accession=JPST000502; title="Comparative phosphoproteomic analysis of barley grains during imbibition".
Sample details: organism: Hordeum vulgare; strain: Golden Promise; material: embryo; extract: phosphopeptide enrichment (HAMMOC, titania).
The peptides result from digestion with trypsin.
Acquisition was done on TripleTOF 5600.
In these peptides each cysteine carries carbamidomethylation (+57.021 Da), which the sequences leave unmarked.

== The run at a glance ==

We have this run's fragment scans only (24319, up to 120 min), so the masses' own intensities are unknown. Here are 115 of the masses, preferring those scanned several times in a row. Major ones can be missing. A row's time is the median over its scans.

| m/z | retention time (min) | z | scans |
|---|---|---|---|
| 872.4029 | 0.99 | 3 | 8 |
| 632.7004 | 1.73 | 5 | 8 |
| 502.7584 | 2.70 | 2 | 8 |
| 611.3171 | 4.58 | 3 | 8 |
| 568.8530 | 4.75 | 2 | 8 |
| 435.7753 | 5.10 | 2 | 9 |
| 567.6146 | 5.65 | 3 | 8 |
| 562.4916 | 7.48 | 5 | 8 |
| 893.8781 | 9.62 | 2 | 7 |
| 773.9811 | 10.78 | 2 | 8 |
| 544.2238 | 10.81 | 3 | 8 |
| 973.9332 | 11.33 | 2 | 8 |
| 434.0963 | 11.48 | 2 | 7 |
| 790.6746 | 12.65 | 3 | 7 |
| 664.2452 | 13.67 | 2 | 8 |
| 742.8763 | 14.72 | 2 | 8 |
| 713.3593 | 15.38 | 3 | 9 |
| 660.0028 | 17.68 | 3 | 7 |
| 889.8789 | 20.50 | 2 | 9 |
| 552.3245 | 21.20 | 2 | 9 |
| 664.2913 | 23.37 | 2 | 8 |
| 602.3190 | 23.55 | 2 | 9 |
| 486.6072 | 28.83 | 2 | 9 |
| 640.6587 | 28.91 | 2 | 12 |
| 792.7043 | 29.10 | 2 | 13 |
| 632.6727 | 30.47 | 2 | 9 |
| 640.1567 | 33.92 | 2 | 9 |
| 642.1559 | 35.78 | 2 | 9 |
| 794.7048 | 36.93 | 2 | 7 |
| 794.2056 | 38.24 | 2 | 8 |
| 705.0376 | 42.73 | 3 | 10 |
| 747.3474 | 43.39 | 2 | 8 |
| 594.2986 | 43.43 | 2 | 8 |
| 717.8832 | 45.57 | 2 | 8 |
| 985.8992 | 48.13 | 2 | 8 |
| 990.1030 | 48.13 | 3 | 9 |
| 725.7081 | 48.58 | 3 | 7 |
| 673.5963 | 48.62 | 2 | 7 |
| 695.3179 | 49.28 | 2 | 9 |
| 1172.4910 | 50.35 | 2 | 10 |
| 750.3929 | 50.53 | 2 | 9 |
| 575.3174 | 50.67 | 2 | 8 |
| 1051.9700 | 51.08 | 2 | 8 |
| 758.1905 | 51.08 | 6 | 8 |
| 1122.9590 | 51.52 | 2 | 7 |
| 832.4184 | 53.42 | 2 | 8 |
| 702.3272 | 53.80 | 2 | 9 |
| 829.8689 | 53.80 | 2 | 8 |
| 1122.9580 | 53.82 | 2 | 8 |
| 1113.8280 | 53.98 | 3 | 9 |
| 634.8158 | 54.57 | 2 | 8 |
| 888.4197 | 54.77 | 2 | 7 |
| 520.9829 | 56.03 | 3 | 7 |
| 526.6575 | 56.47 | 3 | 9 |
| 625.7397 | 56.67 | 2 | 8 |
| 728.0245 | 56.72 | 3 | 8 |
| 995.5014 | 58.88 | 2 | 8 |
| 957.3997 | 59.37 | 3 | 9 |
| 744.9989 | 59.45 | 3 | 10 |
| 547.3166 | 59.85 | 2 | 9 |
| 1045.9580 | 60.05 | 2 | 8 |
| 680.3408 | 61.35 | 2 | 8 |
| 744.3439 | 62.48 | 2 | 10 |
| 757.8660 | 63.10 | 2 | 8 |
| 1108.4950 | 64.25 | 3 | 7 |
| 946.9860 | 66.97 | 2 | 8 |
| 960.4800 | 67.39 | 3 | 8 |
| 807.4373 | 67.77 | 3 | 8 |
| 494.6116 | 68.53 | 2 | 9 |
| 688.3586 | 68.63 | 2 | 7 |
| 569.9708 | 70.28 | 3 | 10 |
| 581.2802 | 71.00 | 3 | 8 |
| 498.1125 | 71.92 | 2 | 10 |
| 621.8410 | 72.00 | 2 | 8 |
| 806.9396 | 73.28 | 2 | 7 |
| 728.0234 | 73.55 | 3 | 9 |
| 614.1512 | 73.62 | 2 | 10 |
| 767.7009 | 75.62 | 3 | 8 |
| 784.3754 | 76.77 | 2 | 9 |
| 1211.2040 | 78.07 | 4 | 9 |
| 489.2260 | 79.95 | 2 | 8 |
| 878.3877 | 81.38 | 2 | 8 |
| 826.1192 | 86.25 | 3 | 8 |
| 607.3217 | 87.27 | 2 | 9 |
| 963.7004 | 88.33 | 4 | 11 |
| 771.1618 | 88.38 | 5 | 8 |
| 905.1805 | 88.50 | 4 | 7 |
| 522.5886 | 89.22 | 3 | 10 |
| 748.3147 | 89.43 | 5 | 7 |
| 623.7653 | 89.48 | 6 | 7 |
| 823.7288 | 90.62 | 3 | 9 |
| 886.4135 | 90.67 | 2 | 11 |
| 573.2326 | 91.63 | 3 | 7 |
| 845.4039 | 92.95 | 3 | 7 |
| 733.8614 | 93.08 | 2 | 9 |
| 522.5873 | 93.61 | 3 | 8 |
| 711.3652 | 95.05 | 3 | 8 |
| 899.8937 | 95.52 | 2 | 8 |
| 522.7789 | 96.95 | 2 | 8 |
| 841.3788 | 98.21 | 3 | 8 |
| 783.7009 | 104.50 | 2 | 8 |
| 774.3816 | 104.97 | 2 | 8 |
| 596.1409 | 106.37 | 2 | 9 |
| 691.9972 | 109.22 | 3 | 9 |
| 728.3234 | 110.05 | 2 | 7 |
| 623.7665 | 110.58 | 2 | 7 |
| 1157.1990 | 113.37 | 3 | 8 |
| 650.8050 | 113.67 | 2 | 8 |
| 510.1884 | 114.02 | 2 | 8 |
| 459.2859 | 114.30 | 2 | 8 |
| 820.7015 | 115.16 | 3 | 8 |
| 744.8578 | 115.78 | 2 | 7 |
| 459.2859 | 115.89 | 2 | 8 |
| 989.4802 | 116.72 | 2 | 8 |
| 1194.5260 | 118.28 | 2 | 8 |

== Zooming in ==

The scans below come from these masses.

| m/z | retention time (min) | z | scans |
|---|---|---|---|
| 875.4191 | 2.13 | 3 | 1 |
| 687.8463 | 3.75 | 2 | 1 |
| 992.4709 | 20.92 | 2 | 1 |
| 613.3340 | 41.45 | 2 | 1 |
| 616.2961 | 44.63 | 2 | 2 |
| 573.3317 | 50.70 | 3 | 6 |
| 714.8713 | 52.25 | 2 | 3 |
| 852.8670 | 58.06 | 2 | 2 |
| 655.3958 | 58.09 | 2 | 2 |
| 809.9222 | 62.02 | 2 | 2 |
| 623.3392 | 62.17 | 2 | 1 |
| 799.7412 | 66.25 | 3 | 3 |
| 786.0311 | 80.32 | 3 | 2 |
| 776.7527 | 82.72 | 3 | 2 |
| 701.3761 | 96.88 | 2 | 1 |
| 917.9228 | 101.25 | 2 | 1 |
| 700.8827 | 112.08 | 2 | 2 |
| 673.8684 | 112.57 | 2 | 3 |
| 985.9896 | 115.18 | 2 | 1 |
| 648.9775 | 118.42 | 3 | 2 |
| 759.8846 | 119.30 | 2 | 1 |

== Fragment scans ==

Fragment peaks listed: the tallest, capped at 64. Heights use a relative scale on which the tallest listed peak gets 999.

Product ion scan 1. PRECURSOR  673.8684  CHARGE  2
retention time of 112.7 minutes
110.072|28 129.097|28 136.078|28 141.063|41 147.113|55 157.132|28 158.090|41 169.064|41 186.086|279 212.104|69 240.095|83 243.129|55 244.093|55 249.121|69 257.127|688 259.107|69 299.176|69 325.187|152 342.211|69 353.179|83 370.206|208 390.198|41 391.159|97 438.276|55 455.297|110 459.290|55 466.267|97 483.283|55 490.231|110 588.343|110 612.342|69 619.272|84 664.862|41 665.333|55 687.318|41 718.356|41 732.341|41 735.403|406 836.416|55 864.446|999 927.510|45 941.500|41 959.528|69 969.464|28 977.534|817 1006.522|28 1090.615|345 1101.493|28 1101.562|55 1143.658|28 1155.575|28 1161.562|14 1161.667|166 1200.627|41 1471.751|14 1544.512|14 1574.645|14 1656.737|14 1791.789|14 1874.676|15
Peak labels: 147.113 y1; 459.290 y4; 588.343 y5; 735.403 y6; 864.446 y7; 977.534 y8; 1090.615 y9; 1161.667 y10; 186.086 b2; 257.127 b3; 370.206 b4; 483.283 b5; 612.342 b6; 1101.562 b10; 1200.627 b11; 959.528 y8-H2O; 1143.658 y10-H2O; 169.064 b2-NH3; 240.095 b3-NH3; 353.179 b4-NH3; 466.267 b5-NH3; 158.090 a2; 342.211 a4; 455.297 a5; 664.862 prec-H2O++; 244.093 int(EN); 391.159 int(FEN); 490.231 int(FENV)
Interpretation: ANALLEFENVVK
How sure: 0.99

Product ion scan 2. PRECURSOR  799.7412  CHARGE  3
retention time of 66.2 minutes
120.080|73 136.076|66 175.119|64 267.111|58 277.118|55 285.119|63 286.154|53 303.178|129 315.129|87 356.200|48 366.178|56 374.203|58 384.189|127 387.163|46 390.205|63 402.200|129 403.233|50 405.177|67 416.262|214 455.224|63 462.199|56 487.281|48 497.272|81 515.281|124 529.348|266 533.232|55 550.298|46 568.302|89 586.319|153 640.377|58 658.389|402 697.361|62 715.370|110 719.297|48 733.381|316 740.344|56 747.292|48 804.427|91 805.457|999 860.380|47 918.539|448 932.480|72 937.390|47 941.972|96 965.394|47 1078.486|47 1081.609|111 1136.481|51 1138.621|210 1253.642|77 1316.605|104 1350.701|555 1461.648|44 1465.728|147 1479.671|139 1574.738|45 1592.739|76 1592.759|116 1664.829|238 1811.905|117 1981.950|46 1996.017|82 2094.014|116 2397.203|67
Peak labels: 175.119 y1; 303.178 y2; 416.262 y3; 529.348 y4; 658.389 y5; 805.457 y6; 403.233 y6++; 918.539 y7; 1081.609 y8; 1138.621 y9; 1253.642 y10; 1350.701 y11; 1465.728 y12; 1664.829 y14; 1811.905 y15; 941.972 y16++; 1996.017 y17; 402.200 b5; 515.281 b6; 586.319 b7; 733.381 b8; 804.427 b9; 932.480 b10; 1316.605 b14; 1479.671 b15; 1592.759 b16; 1981.950 b19; 286.154 y2-NH3; 640.377 y5-H2O; 285.119 b4-H2O; 384.189 b5-H2O; 497.272 b6-H2O; 568.302 b7-H2O; 715.370 b8-H2O; 1461.648 b15-H2O; 1574.738 b16-H2O; 374.203 a5; 2397.203 prec; 277.118 int(FE); 315.129 int(AQD); 390.205 int(LFE); 462.199 int(FAQD); 120.080 imm(F); 136.076 imm(Y)
Interpretation: GGSTVIAFAQDPDGYLFELIQR
How sure: 0.99

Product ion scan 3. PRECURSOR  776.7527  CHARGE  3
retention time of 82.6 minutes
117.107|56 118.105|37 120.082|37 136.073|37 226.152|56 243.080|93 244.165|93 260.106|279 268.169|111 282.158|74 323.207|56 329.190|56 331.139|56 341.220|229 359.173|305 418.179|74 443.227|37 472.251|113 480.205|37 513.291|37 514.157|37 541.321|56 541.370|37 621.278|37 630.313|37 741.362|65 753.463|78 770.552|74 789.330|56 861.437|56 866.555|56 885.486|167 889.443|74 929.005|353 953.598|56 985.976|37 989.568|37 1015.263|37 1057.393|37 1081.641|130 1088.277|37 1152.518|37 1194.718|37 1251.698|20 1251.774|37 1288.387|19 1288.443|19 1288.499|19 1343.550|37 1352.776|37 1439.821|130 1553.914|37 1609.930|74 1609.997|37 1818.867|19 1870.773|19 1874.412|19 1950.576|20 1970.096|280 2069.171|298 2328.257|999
Peak labels: 244.165 y2; 341.220 y3; 753.463 y7; 866.555 y8; 1081.641 y11; 541.321 y11++; 1194.718 y12; 1352.776 y14; 1439.821 y15; 1609.930 y17; 885.486 y18++; 929.005 y19++; 1970.096 y20; 2069.171 y21; 260.106 b2; 359.173 b3; 472.251 b4; 889.443 b8; 323.207 y3-H2O; 861.437 a8; 2328.257 prec; 418.179 int(LSCG)
Interpretation: VCVLSCGISTGLGASINVAKPPK
How sure: 0.99

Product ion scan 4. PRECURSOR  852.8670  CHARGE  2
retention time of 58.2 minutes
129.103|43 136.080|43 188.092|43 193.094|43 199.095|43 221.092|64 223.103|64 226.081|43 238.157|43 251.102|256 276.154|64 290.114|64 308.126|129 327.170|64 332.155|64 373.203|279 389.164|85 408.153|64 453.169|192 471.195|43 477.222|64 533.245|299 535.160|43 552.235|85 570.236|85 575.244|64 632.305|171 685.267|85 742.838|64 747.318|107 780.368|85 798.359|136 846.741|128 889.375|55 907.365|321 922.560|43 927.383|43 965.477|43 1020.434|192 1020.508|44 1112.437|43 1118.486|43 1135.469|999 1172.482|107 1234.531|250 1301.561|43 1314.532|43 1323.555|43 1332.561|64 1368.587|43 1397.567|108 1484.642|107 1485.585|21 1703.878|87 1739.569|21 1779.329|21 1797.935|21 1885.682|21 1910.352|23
Peak labels: 276.154 y2; 373.203 y3; 533.245 y4; 632.305 y5; 907.365 y7; 1020.434 y8; 1135.469 y9; 1234.531 y10; 1484.642 y12; 742.838 y12++; 221.092 b2; 308.126 b3; 471.195 b4; 798.359 b7; 1172.482 b10; 129.103 y1-H2O; 290.114 b3-H2O; 453.169 b4-H2O; 552.235 b5-H2O; 780.368 b7-H2O; 1314.532 b11-H2O; 193.094 a2; 251.102 int(YS); 535.160 int(CDVC)
Interpretation: GYSYVDICDVCPEK
How sure: 0.99

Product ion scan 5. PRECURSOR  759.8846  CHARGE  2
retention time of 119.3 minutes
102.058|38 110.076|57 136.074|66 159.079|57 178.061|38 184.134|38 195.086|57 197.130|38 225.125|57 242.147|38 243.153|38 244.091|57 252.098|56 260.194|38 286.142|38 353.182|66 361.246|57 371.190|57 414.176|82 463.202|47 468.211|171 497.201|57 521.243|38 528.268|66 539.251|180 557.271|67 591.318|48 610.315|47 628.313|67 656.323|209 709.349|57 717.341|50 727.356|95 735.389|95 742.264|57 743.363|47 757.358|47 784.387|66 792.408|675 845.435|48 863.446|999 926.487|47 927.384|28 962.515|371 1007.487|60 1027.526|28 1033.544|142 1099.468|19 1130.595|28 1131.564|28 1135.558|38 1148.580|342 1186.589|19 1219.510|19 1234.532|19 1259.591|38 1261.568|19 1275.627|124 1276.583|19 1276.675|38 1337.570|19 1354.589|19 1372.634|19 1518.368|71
Peak labels: 260.194 y2; 361.246 y3; 735.389 y7; 792.408 y8; 863.446 y9; 962.515 y10; 1033.544 y11; 1148.580 y12; 371.190 b3; 656.323 b6; 727.356 b7; 784.387 b8; 1259.591 b13; 1372.634 b14; 845.435 y9-H2O; 1131.564 y12-NH3; 225.125 b2-H2O; 353.182 b3-H2O; 468.211 b4-H2O; 539.251 b5-H2O; 709.349 b7-H2O; 242.147 int(LQ); 244.091 int(QD); 286.142 int(DAV)
Interpretation: ELQDAVAGGSTETIK
How sure: 0.99

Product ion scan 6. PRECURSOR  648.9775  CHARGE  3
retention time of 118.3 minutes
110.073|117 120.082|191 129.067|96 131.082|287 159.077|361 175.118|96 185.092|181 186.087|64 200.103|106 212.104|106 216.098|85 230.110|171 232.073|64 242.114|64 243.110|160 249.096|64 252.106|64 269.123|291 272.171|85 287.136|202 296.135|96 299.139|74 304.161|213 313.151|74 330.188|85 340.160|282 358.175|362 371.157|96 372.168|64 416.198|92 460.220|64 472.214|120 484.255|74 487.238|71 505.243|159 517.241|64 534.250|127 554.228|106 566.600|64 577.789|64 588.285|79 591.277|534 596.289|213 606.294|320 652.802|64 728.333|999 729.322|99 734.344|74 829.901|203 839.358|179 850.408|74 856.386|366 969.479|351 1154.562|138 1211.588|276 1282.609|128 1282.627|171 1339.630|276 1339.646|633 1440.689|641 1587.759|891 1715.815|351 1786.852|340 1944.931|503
Peak labels: 175.118 y1; 304.161 y2; 534.250 y4; 591.277 y5; 296.135 y5++; 728.333 y6; 856.386 y7; 969.479 y8; 1154.562 y10; 577.789 y10++; 1211.588 y11; 1282.609 y12; 1339.630 y13; 1440.689 y14; 1587.759 y15; 829.901 y16++; 1715.815 y17; 1786.852 y18; 596.289 y18+++; 159.077 b2; 230.110 b3; 287.136 b4; 358.175 b5; 505.243 b6; 606.294 b7; 734.344 b9; 839.358 y7-NH3; 212.104 b3-H2O; 269.123 b4-H2O; 340.160 b5-H2O; 487.238 b6-H2O; 588.285 b7-H2O; 131.082 a2; 1944.931 prec; 129.067 int(AG); 186.087 int(GQ); 200.103 int(AAG); 243.110 int(GGQ); 110.073 imm(H); 120.082 imm(F)
Interpretation: SAAGAFTGAGGQLQHGTEER
How sure: 0.99

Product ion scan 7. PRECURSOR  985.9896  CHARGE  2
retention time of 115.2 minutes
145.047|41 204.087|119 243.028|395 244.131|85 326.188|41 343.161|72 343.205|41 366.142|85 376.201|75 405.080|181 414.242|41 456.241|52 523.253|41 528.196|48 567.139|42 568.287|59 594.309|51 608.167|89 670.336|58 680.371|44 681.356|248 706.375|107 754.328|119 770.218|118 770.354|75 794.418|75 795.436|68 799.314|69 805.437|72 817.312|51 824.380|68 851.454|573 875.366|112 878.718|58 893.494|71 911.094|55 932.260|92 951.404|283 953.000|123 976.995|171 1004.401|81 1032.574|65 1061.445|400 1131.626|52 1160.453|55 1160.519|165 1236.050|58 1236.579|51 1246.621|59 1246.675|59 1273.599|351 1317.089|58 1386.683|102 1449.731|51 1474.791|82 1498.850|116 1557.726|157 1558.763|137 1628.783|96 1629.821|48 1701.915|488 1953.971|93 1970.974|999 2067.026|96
Peak labels: 376.201 y3; 523.253 y4; 594.309 y5; 754.328 y6; 1061.445 y9; 1160.519 y10; 1273.599 y11; 1386.683 y12; 1557.726 y14; 1628.783 y15; 414.242 b4; 680.371 b7-H2O; 681.356 b7-NH3; 893.494 b9-NH3; 976.995 prec-H2O++; 1970.974 prec; 244.131 int(VGS)
Interpretation: QTIAGNILVGSYCAFSNR
How sure: 0.99

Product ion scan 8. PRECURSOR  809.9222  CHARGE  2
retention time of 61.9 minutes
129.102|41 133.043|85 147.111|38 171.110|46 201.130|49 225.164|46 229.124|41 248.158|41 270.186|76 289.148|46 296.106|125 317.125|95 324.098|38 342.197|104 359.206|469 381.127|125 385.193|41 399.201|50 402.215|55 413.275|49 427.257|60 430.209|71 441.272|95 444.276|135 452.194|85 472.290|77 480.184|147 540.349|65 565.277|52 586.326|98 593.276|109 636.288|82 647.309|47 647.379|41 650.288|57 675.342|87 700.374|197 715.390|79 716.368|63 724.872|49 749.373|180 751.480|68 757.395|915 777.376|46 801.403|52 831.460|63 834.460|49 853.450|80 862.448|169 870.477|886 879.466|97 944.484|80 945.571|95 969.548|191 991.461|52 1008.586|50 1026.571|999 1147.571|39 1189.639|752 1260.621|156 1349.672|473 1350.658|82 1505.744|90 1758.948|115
Peak labels: 359.206 y3; 472.290 y4; 586.326 y5; 700.374 y6; 757.395 y7; 870.477 y8; 969.548 y9; 1026.571 y10; 1189.639 y11; 1349.672 y12; 675.342 y12++; 724.872 y13++; 1505.744 y14; 171.110 b2; 270.186 b3; 430.209 b4; 593.276 b5; 650.288 b6; 749.373 b7; 862.448 b8; 1147.571 b11; 1260.621 b12; 853.450 y8-NH3; 716.368 y13-NH3++; 402.215 a4; 565.277 a5; 834.460 a8; 801.403 prec-NH3++; 399.201 int(IGNN); 133.043 imm(C(cam))
Interpretation: IGVCYGVIGNNLPSR
How sure: 0.99

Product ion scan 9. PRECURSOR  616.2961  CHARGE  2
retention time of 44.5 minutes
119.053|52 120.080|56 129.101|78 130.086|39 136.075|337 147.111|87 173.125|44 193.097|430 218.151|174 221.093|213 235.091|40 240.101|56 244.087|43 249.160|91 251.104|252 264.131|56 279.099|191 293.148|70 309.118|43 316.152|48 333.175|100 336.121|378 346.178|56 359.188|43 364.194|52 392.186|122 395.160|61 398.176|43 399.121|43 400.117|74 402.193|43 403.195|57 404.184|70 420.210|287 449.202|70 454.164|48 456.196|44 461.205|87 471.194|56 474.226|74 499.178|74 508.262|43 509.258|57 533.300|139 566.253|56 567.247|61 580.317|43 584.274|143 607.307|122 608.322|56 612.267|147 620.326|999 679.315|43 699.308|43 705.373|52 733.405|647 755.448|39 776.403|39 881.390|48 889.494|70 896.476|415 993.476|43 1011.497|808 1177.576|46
Peak labels: 147.111 y1; 218.151 y2; 333.175 y3; 420.210 y4; 533.300 y5; 620.326 y6; 733.405 y7; 896.476 y8; 1011.497 y9; 221.093 b2; 336.121 b3; 499.178 b4; 612.267 b5; 699.308 b6; 129.101 y1-H2O; 130.086 y1-NH3; 316.152 y3-NH3; 402.193 y4-H2O; 993.476 y9-H2O; 881.390 b8-H2O; 193.097 a2; 584.274 a5; 251.104 int(YD-CO); 279.099 int(YD); 136.075 imm(Y)
Interpretation: GYDYLSISDAK
How sure: 0.99

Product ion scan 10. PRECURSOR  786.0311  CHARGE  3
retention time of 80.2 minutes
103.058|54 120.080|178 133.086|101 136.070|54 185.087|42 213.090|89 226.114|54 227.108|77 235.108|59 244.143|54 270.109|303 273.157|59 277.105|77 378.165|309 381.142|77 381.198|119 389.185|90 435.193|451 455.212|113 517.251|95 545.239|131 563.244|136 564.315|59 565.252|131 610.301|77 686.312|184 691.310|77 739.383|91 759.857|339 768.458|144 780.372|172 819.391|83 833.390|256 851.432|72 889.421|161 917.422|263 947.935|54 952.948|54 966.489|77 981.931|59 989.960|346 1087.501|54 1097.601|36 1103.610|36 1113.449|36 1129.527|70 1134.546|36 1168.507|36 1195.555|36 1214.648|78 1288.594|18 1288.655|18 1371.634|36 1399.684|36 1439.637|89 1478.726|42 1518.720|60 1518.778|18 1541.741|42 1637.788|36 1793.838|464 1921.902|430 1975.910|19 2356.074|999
Peak labels: 378.165 y3; 435.193 y4; 563.244 y5; 691.310 y6; 1439.637 y12; 1975.910 y18; 244.143 b2; 381.198 b3; 780.372 b8; 917.422 b9; 1129.527 b11; 565.252 b11++; 1371.634 b13; 686.312 b13++; 1518.720 b14; 759.857 b14++; 833.390 b15++; 1793.838 b16; 1921.902 b17; 989.960 b18++; 545.239 y5-H2O; 952.948 b17-NH3++; 1087.501 b20-NH3++; 2356.074 prec; 270.109 int(GPD); 455.212 int(PDLE); 120.080 imm(F)
Interpretation: SRHPGGSTHPDLEFFQQGPDF
How sure: 0.99

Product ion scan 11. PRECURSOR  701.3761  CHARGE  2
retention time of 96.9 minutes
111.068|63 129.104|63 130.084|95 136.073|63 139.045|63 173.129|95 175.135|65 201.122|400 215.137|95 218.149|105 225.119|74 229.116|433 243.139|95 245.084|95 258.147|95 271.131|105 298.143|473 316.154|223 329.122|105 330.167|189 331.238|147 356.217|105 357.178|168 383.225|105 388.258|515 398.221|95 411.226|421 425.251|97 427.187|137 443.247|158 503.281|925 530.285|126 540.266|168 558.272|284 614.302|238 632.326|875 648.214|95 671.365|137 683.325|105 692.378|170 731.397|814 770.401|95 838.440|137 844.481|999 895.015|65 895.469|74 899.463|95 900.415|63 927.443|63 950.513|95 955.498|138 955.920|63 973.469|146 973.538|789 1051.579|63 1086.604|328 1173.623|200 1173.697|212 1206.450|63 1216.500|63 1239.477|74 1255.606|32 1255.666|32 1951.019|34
Peak labels: 218.149 y2; 331.238 y3; 388.258 y4; 503.281 y5; 632.326 y6; 731.397 y7; 844.481 y8; 973.538 y9; 1086.604 y10; 1173.623 y11; 229.116 b2; 316.154 b3; 558.272 b5; 671.365 b6; 899.463 b8; 1255.666 b12; 129.104 y1-H2O; 130.084 y1-NH3; 614.302 y6-H2O; 955.498 y9-H2O; 298.143 b3-H2O; 411.226 b4-H2O; 540.266 b5-H2O; 201.122 a2; 530.285 a5; 692.378 prec-H2O++; 330.167 int(SLE); 356.217 int(LEL); 357.178 int(N[Deamidated]GLA)
Interpretation: DLSLELVEN[Deamidated]GLAK
How sure: 0.99

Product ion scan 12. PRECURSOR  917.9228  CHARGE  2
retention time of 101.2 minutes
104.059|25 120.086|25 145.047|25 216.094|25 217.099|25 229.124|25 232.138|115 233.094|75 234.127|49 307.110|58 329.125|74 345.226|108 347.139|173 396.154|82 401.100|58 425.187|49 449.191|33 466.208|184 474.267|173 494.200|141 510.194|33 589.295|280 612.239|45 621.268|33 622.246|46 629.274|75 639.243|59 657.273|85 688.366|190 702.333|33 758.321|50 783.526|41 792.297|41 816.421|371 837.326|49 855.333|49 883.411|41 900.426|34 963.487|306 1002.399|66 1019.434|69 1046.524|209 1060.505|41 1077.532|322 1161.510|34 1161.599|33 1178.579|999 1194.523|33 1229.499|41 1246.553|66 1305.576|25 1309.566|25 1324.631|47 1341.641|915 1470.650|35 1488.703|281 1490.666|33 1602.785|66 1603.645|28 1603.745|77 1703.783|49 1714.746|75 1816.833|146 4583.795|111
Peak labels: 232.138 y2; 345.226 y3; 474.267 y4; 589.295 y5; 688.366 y6; 816.421 y7; 963.487 y8; 1077.532 y9; 1178.579 y10; 1341.641 y11; 1488.703 y12; 1602.785 y13; 1703.783 y14; 233.094 b2; 347.139 b3; 494.200 b4; 657.273 b5; 758.321 b6; 1019.434 b8; 1246.553 b10; 1060.505 y9-NH3; 1324.631 y11-NH3; 329.125 b3-H2O; 855.333 b7-NH3; 1002.399 b8-NH3; 466.208 a4; 629.274 a5
Interpretation: MTNFYTNFQVDEIGR
How sure: 0.99

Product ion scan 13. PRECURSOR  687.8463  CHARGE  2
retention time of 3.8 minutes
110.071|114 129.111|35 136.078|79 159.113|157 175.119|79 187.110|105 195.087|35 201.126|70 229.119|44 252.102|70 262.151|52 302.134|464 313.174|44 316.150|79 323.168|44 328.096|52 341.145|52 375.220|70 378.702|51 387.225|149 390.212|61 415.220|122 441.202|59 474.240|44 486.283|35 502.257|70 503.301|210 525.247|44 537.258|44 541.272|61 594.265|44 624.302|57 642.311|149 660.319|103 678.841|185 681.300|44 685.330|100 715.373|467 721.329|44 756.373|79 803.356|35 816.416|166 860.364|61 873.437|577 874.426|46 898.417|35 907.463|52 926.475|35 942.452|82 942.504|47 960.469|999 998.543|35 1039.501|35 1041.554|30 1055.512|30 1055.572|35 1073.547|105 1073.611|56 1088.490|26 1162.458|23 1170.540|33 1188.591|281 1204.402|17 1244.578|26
Peak labels: 175.119 y1; 262.151 y2; 503.301 y4; 715.373 y6; 816.416 y7; 873.437 y8; 960.469 y9; 1073.547 y10; 1188.591 y11; 187.110 b2; 302.134 b3; 415.220 b4; 502.257 b5; 660.319 b7; 942.452 y9-H2O; 541.272 b6-H2O; 642.311 b7-H2O; 159.113 a2; 387.225 a4; 678.841 prec-H2O++; 201.126 int(IS); 229.119 int(DI); 316.150 int(DIS); 341.145 int(PDQ)
Interpretation: SVDISGTPDQISR
How sure: 0.99

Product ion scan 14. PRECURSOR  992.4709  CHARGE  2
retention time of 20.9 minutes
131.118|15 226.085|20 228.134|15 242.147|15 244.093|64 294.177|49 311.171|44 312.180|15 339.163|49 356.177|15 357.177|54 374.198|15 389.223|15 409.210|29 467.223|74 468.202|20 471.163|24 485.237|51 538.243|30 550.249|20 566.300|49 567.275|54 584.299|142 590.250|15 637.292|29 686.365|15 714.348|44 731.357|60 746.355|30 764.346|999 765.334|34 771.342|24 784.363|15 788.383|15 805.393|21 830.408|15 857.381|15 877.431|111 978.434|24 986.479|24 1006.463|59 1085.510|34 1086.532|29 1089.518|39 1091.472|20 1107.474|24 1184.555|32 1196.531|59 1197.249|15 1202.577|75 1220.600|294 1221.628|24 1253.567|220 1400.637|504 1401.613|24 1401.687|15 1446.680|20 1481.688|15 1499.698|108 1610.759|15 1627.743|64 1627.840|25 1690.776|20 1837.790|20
Peak labels: 294.177 y2; 409.210 y3; 538.243 y4; 764.346 y6; 877.431 y7; 1006.463 y8; 1196.531 y9; 1253.567 y10; 1400.637 y11; 1499.698 y12; 1627.743 y13; 244.093 b2; 357.177 b3; 485.237 b4; 584.299 b5; 788.383 b7; 1220.600 b10; 1446.680 b12; 1690.776 b14; 1481.688 y12-H2O; 1610.759 y13-NH3; 805.393 y13-H2O++; 226.085 b2-H2O; 339.163 b3-H2O; 467.223 b4-H2O; 468.202 b4-NH3; 566.300 b5-H2O; 567.275 b5-NH3; 714.348 b6-NH3; 1089.518 b9-H2O; 1202.577 b10-H2O; 228.134 int(NI)
Interpretation: ENIQVFGW[Trp->Kynurenin]EIPEEDFK
How sure: 0.90

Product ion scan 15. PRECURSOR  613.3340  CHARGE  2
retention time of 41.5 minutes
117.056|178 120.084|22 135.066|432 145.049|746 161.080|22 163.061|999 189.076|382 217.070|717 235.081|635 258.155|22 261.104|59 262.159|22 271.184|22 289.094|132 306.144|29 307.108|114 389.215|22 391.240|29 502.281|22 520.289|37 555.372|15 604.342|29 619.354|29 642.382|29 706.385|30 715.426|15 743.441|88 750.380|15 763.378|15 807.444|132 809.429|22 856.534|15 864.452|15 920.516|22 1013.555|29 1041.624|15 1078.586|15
Peak labels: 520.289 y4; 619.354 y5; 807.444 y7; 920.516 y8; 1078.586 y10; 306.144 b3; 706.385 b7; 258.155 y2-CH4SO; 743.441 y7-CH4SO; 502.281 y9-H2O++
Interpretation: FGTITSVVVM[Oxidation]R
How sure: 0.90

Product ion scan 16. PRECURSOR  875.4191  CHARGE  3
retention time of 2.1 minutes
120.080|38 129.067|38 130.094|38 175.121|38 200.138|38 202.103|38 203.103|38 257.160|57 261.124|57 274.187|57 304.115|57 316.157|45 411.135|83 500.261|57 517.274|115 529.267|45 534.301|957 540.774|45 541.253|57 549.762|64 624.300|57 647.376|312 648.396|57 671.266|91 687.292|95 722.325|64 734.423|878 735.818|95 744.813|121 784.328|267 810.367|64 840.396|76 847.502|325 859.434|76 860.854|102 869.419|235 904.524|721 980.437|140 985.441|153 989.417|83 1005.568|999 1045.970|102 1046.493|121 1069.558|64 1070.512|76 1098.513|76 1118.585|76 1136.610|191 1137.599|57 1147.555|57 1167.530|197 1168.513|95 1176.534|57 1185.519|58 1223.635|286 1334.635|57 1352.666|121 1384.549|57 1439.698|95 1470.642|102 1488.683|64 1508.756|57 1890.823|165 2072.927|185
Peak labels: 175.121 y1; 274.187 y2; 534.301 y4; 647.376 y5; 734.423 y6; 847.502 y7; 904.524 y8; 1005.568 y9; 1136.610 y10; 1223.635 y11; 1352.666 y12; 1439.698 y13; 411.135 b3; 671.266 b5; 784.328 b6; 1098.513 b9; 549.762 b9++; 1185.519 b10; 744.813 b13++; 860.854 b15++; 1890.823 b17; 989.417 b18++; 1045.970 b19++; 257.160 y2-NH3; 517.274 y4-NH3; 1118.585 y10-H2O; 1508.756 y14-H2O; 1167.530 b10-H2O; 1168.513 b10-NH3; 1470.642 b13-H2O; 735.818 b13-H2O++; 840.396 b16-H3PO4++; 980.437 b18-H2O++; 2072.927 b19-H2O; 869.419 prec-H2O+++; 261.124 int(PY); 304.115 int(SSE)
Interpretation: SRS[Phospho]PYLSNLSSESMTGLSLPYVR
How sure: 0.50
Lower-ranked matches: SRSPY[Phospho]LSNLSSESMTGLSLPYVR (prob. 0.25); S[Phospho]RSPYLSNLSSESMTGLSLPYVR (prob. 0.20)

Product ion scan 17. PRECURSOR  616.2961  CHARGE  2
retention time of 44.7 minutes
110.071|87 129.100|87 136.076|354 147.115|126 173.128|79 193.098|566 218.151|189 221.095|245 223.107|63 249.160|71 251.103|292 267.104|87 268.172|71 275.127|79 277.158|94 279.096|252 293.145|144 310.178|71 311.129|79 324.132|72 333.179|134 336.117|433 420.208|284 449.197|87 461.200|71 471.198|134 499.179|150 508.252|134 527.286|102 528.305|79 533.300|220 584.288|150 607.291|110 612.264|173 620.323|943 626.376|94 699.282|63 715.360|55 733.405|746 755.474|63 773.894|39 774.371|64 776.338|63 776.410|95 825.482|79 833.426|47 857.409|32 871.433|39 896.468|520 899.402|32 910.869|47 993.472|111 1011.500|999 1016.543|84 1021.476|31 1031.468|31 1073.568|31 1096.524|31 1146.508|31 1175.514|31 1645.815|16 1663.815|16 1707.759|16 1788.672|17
Same precursor as scan 9 and at about the same time. Shared peaks include that scan's y2, y3, y4, y5, y6, y7, y8 and y9.
Peak labels: 147.115 y1; 218.151 y2; 333.179 y3; 420.208 y4; 533.300 y5; 620.323 y6; 733.405 y7; 896.468 y8; 1011.500 y9; 221.095 b2; 336.117 b3; 499.179 b4; 612.264 b5; 899.402 b8; 993.472 y9-H2O; 193.098 a2; 607.291 prec-H2O++; 251.103 int(YD-CO); 279.096 int(YD); 136.076 imm(Y)
Interpretation: GYDYLSISDAK
How sure: 0.99

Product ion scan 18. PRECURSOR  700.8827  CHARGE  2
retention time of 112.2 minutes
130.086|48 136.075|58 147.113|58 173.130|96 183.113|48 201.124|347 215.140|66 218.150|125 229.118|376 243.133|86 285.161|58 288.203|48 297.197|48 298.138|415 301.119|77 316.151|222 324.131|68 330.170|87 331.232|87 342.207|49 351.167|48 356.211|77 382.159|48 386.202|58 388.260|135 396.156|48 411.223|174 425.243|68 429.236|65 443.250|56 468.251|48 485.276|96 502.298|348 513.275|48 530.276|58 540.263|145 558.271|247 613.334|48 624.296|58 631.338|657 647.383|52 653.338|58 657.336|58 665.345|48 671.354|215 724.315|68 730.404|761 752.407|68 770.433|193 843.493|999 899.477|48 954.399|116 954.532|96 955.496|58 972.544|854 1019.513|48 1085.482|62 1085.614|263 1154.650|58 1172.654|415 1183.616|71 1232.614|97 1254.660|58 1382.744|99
Compared with scan 11, this peptide measures about 0.99 Da lighter. The peaks in common include scan 11's b2, b3, b5, b6, b8, y2, y3 and y4. Moved by the same mass: scan 11's b12 to 1254.660, y5 to 502.298, y6 to 631.338, y7 to 730.404, y8 to 843.493.
Peak labels: 147.113 y1; 218.150 y2; 331.232 y3; 388.260 y4; 502.298 y5; 631.338 y6; 730.404 y7; 843.493 y8; 972.544 y9; 1085.614 y10; 1172.654 y11; 229.118 b2; 316.151 b3; 429.236 b4; 558.271 b5; 671.354 b6; 770.433 b7; 899.477 b8; 1183.616 b11; 1254.660 b12; 130.086 y1-NH3; 485.276 y5-NH3; 613.334 y6-H2O; 954.532 y9-H2O; 955.496 y9-NH3; 1154.650 y11-H2O; 298.138 b3-H2O; 411.223 b4-H2O; 540.263 b5-H2O; 653.338 b6-H2O; 752.407 b7-H2O; 201.124 a2; 215.140 int(LE-CO); 243.133 int(LE); 443.250 int(LSLE)
Interpretation: DLSLELVENGLAK
How sure: 0.99

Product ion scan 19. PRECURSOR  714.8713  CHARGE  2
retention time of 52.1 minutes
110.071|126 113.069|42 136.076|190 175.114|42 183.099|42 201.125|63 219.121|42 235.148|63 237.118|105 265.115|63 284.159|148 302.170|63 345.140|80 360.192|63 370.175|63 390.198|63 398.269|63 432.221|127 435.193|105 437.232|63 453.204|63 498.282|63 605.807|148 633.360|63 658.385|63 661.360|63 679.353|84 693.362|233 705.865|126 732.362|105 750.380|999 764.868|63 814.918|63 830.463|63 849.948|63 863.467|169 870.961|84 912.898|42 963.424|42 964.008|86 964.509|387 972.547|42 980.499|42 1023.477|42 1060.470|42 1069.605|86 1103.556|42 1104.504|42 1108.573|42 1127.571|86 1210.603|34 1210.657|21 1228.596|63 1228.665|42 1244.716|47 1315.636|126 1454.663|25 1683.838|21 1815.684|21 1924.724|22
Peak labels: 693.362 y6; 750.380 y7; 863.467 y8; 964.509 y9; 1127.571 y10; 1315.636 y12; 201.125 b2; 302.170 b3; 679.353 b6; 980.499 b9; 1108.573 b10; 732.362 y7-H2O; 1210.603 y11-H2O; 605.807 y11-H2O++; 284.159 b3-H2O; 661.360 b6-H2O; 705.865 prec-H2O++; 136.076 imm(Y)
Interpretation: ISTYTIGPFQSSK
How sure: 0.99

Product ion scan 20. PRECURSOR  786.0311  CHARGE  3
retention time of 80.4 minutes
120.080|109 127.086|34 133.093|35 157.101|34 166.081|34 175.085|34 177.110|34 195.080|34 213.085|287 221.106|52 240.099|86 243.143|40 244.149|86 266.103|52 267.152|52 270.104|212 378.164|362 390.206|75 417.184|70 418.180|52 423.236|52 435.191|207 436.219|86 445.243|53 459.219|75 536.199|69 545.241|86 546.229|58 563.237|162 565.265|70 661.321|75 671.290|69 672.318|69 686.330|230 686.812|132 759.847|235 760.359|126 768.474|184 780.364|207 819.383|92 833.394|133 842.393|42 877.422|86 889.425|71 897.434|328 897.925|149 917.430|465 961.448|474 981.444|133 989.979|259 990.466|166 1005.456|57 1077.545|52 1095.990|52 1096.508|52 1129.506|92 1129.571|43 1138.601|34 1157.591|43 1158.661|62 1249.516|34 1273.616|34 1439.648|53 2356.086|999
The same precursor as scan 10 and at about the same time. The peaks in common include scan 10's b11++, b14++, b15++, b18++, y3, y4, y5 and y12.
Peak labels: 378.164 y3; 435.191 y4; 563.237 y5; 1439.648 y12; 780.364 b8; 917.430 b9; 459.219 b9++; 1129.506 b11; 565.265 b11++; 686.330 b13++; 759.847 b14++; 833.394 b15++; 897.434 b16++; 961.448 b17++; 989.979 b18++; 1095.990 b20++; 417.184 y4-H2O; 545.241 y5-H2O; 546.229 y5-NH3; 661.321 b7-H2O; 981.444 b18-NH3++; 213.085 int(PD); 120.080 imm(F)
Interpretation: SRHPGGSTHPDLEFFQQGPDF
How sure: 0.99

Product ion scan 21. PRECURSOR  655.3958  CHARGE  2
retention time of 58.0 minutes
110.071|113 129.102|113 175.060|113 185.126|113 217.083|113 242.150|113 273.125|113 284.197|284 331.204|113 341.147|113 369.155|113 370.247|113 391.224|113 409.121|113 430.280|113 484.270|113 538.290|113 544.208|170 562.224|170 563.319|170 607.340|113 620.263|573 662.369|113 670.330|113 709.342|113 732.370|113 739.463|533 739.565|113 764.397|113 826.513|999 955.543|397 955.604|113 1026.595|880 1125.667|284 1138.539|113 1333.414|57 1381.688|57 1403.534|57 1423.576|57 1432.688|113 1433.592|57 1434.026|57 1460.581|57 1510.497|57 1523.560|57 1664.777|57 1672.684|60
Peak labels: 331.204 y3; 430.280 y4; 370.247 y7++; 826.513 y8; 955.543 y9; 1026.595 y10; 1125.667 y11; 185.126 b2; 284.197 b3; 484.270 b5; 217.083 int(ES); 242.150 int(AVA)
Interpretation: LAVAESPVLVVGR
How sure: 0.99

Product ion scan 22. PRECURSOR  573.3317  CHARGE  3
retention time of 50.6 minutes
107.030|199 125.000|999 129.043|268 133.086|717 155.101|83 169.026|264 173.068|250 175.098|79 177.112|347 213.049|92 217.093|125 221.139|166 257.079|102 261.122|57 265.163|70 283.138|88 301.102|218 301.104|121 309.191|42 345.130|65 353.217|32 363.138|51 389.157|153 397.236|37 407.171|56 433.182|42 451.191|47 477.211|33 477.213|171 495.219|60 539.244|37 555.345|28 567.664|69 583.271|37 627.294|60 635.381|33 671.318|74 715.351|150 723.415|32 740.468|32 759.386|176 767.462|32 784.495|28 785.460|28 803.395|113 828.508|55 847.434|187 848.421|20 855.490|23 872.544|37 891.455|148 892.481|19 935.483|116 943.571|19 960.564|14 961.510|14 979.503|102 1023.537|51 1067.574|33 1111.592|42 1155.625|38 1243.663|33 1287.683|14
Peak labels: -
Interpretation: none found

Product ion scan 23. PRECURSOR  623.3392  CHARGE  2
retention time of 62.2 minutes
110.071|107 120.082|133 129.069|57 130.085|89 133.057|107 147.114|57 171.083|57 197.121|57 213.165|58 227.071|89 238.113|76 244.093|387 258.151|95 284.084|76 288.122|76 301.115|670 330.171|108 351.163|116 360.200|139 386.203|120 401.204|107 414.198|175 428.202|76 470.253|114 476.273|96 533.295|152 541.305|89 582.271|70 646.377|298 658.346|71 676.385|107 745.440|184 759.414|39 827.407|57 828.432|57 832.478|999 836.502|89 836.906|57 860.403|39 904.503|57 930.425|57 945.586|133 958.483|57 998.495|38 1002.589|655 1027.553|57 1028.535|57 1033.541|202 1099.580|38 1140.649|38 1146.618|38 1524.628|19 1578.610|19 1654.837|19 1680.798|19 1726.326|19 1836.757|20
Peak labels: 147.114 y1; 533.295 y5; 646.377 y6; 745.440 y7; 832.478 y8; 1002.589 y10; 244.093 b2; 301.115 b3; 414.198 b4; 130.085 y1-NH3; 284.084 b3-NH3; 386.203 a4; 288.122 int(TDA); 401.204 int(LTDA)
Interpretation: DQGISVLTDAVK
How sure: 0.99

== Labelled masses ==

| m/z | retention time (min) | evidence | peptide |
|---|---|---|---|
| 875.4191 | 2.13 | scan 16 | SRS[Phospho]PYLSNLSSESMTGLSLPYVR (site uncertain) |
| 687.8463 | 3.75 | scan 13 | SVDISGTPDQISR |
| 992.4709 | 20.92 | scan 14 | ENIQVFGW[Trp->Kynurenin]EIPEEDFK |
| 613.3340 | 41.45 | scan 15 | FGTITSVVVM[Oxidation]R |
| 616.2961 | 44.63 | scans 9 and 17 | GYDYLSISDAK |
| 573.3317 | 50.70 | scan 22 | probably a PEG-type polymer or detergent, in a series with steps of C2H4O |
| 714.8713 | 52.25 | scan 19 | ISTYTIGPFQSSK |
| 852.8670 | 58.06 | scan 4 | GYSYVDICDVCPEK |
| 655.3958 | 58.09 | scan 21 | LAVAESPVLVVGR |
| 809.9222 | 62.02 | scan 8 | IGVCYGVIGNNLPSR |
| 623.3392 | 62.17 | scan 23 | DQGISVLTDAVK |
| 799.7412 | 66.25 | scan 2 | GGSTVIAFAQDPDGYLFELIQR |
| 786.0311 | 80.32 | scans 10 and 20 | SRHPGGSTHPDLEFFQQGPDF |
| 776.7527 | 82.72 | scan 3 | VCVLSCGISTGLGASINVAKPPK |
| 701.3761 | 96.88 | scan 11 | DLSLELVEN[Deamidated]GLAK |
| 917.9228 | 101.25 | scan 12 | MTNFYTNFQVDEIGR |
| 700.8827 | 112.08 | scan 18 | DLSLELVENGLAK |
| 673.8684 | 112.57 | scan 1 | ANALLEFENVVK |
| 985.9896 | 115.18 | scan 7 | QTIAGNILVGSYCAFSNR |
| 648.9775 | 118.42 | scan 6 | SAAGAFTGAGGQLQHGTEER |
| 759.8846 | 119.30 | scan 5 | ELQDAVAGGSTETIK |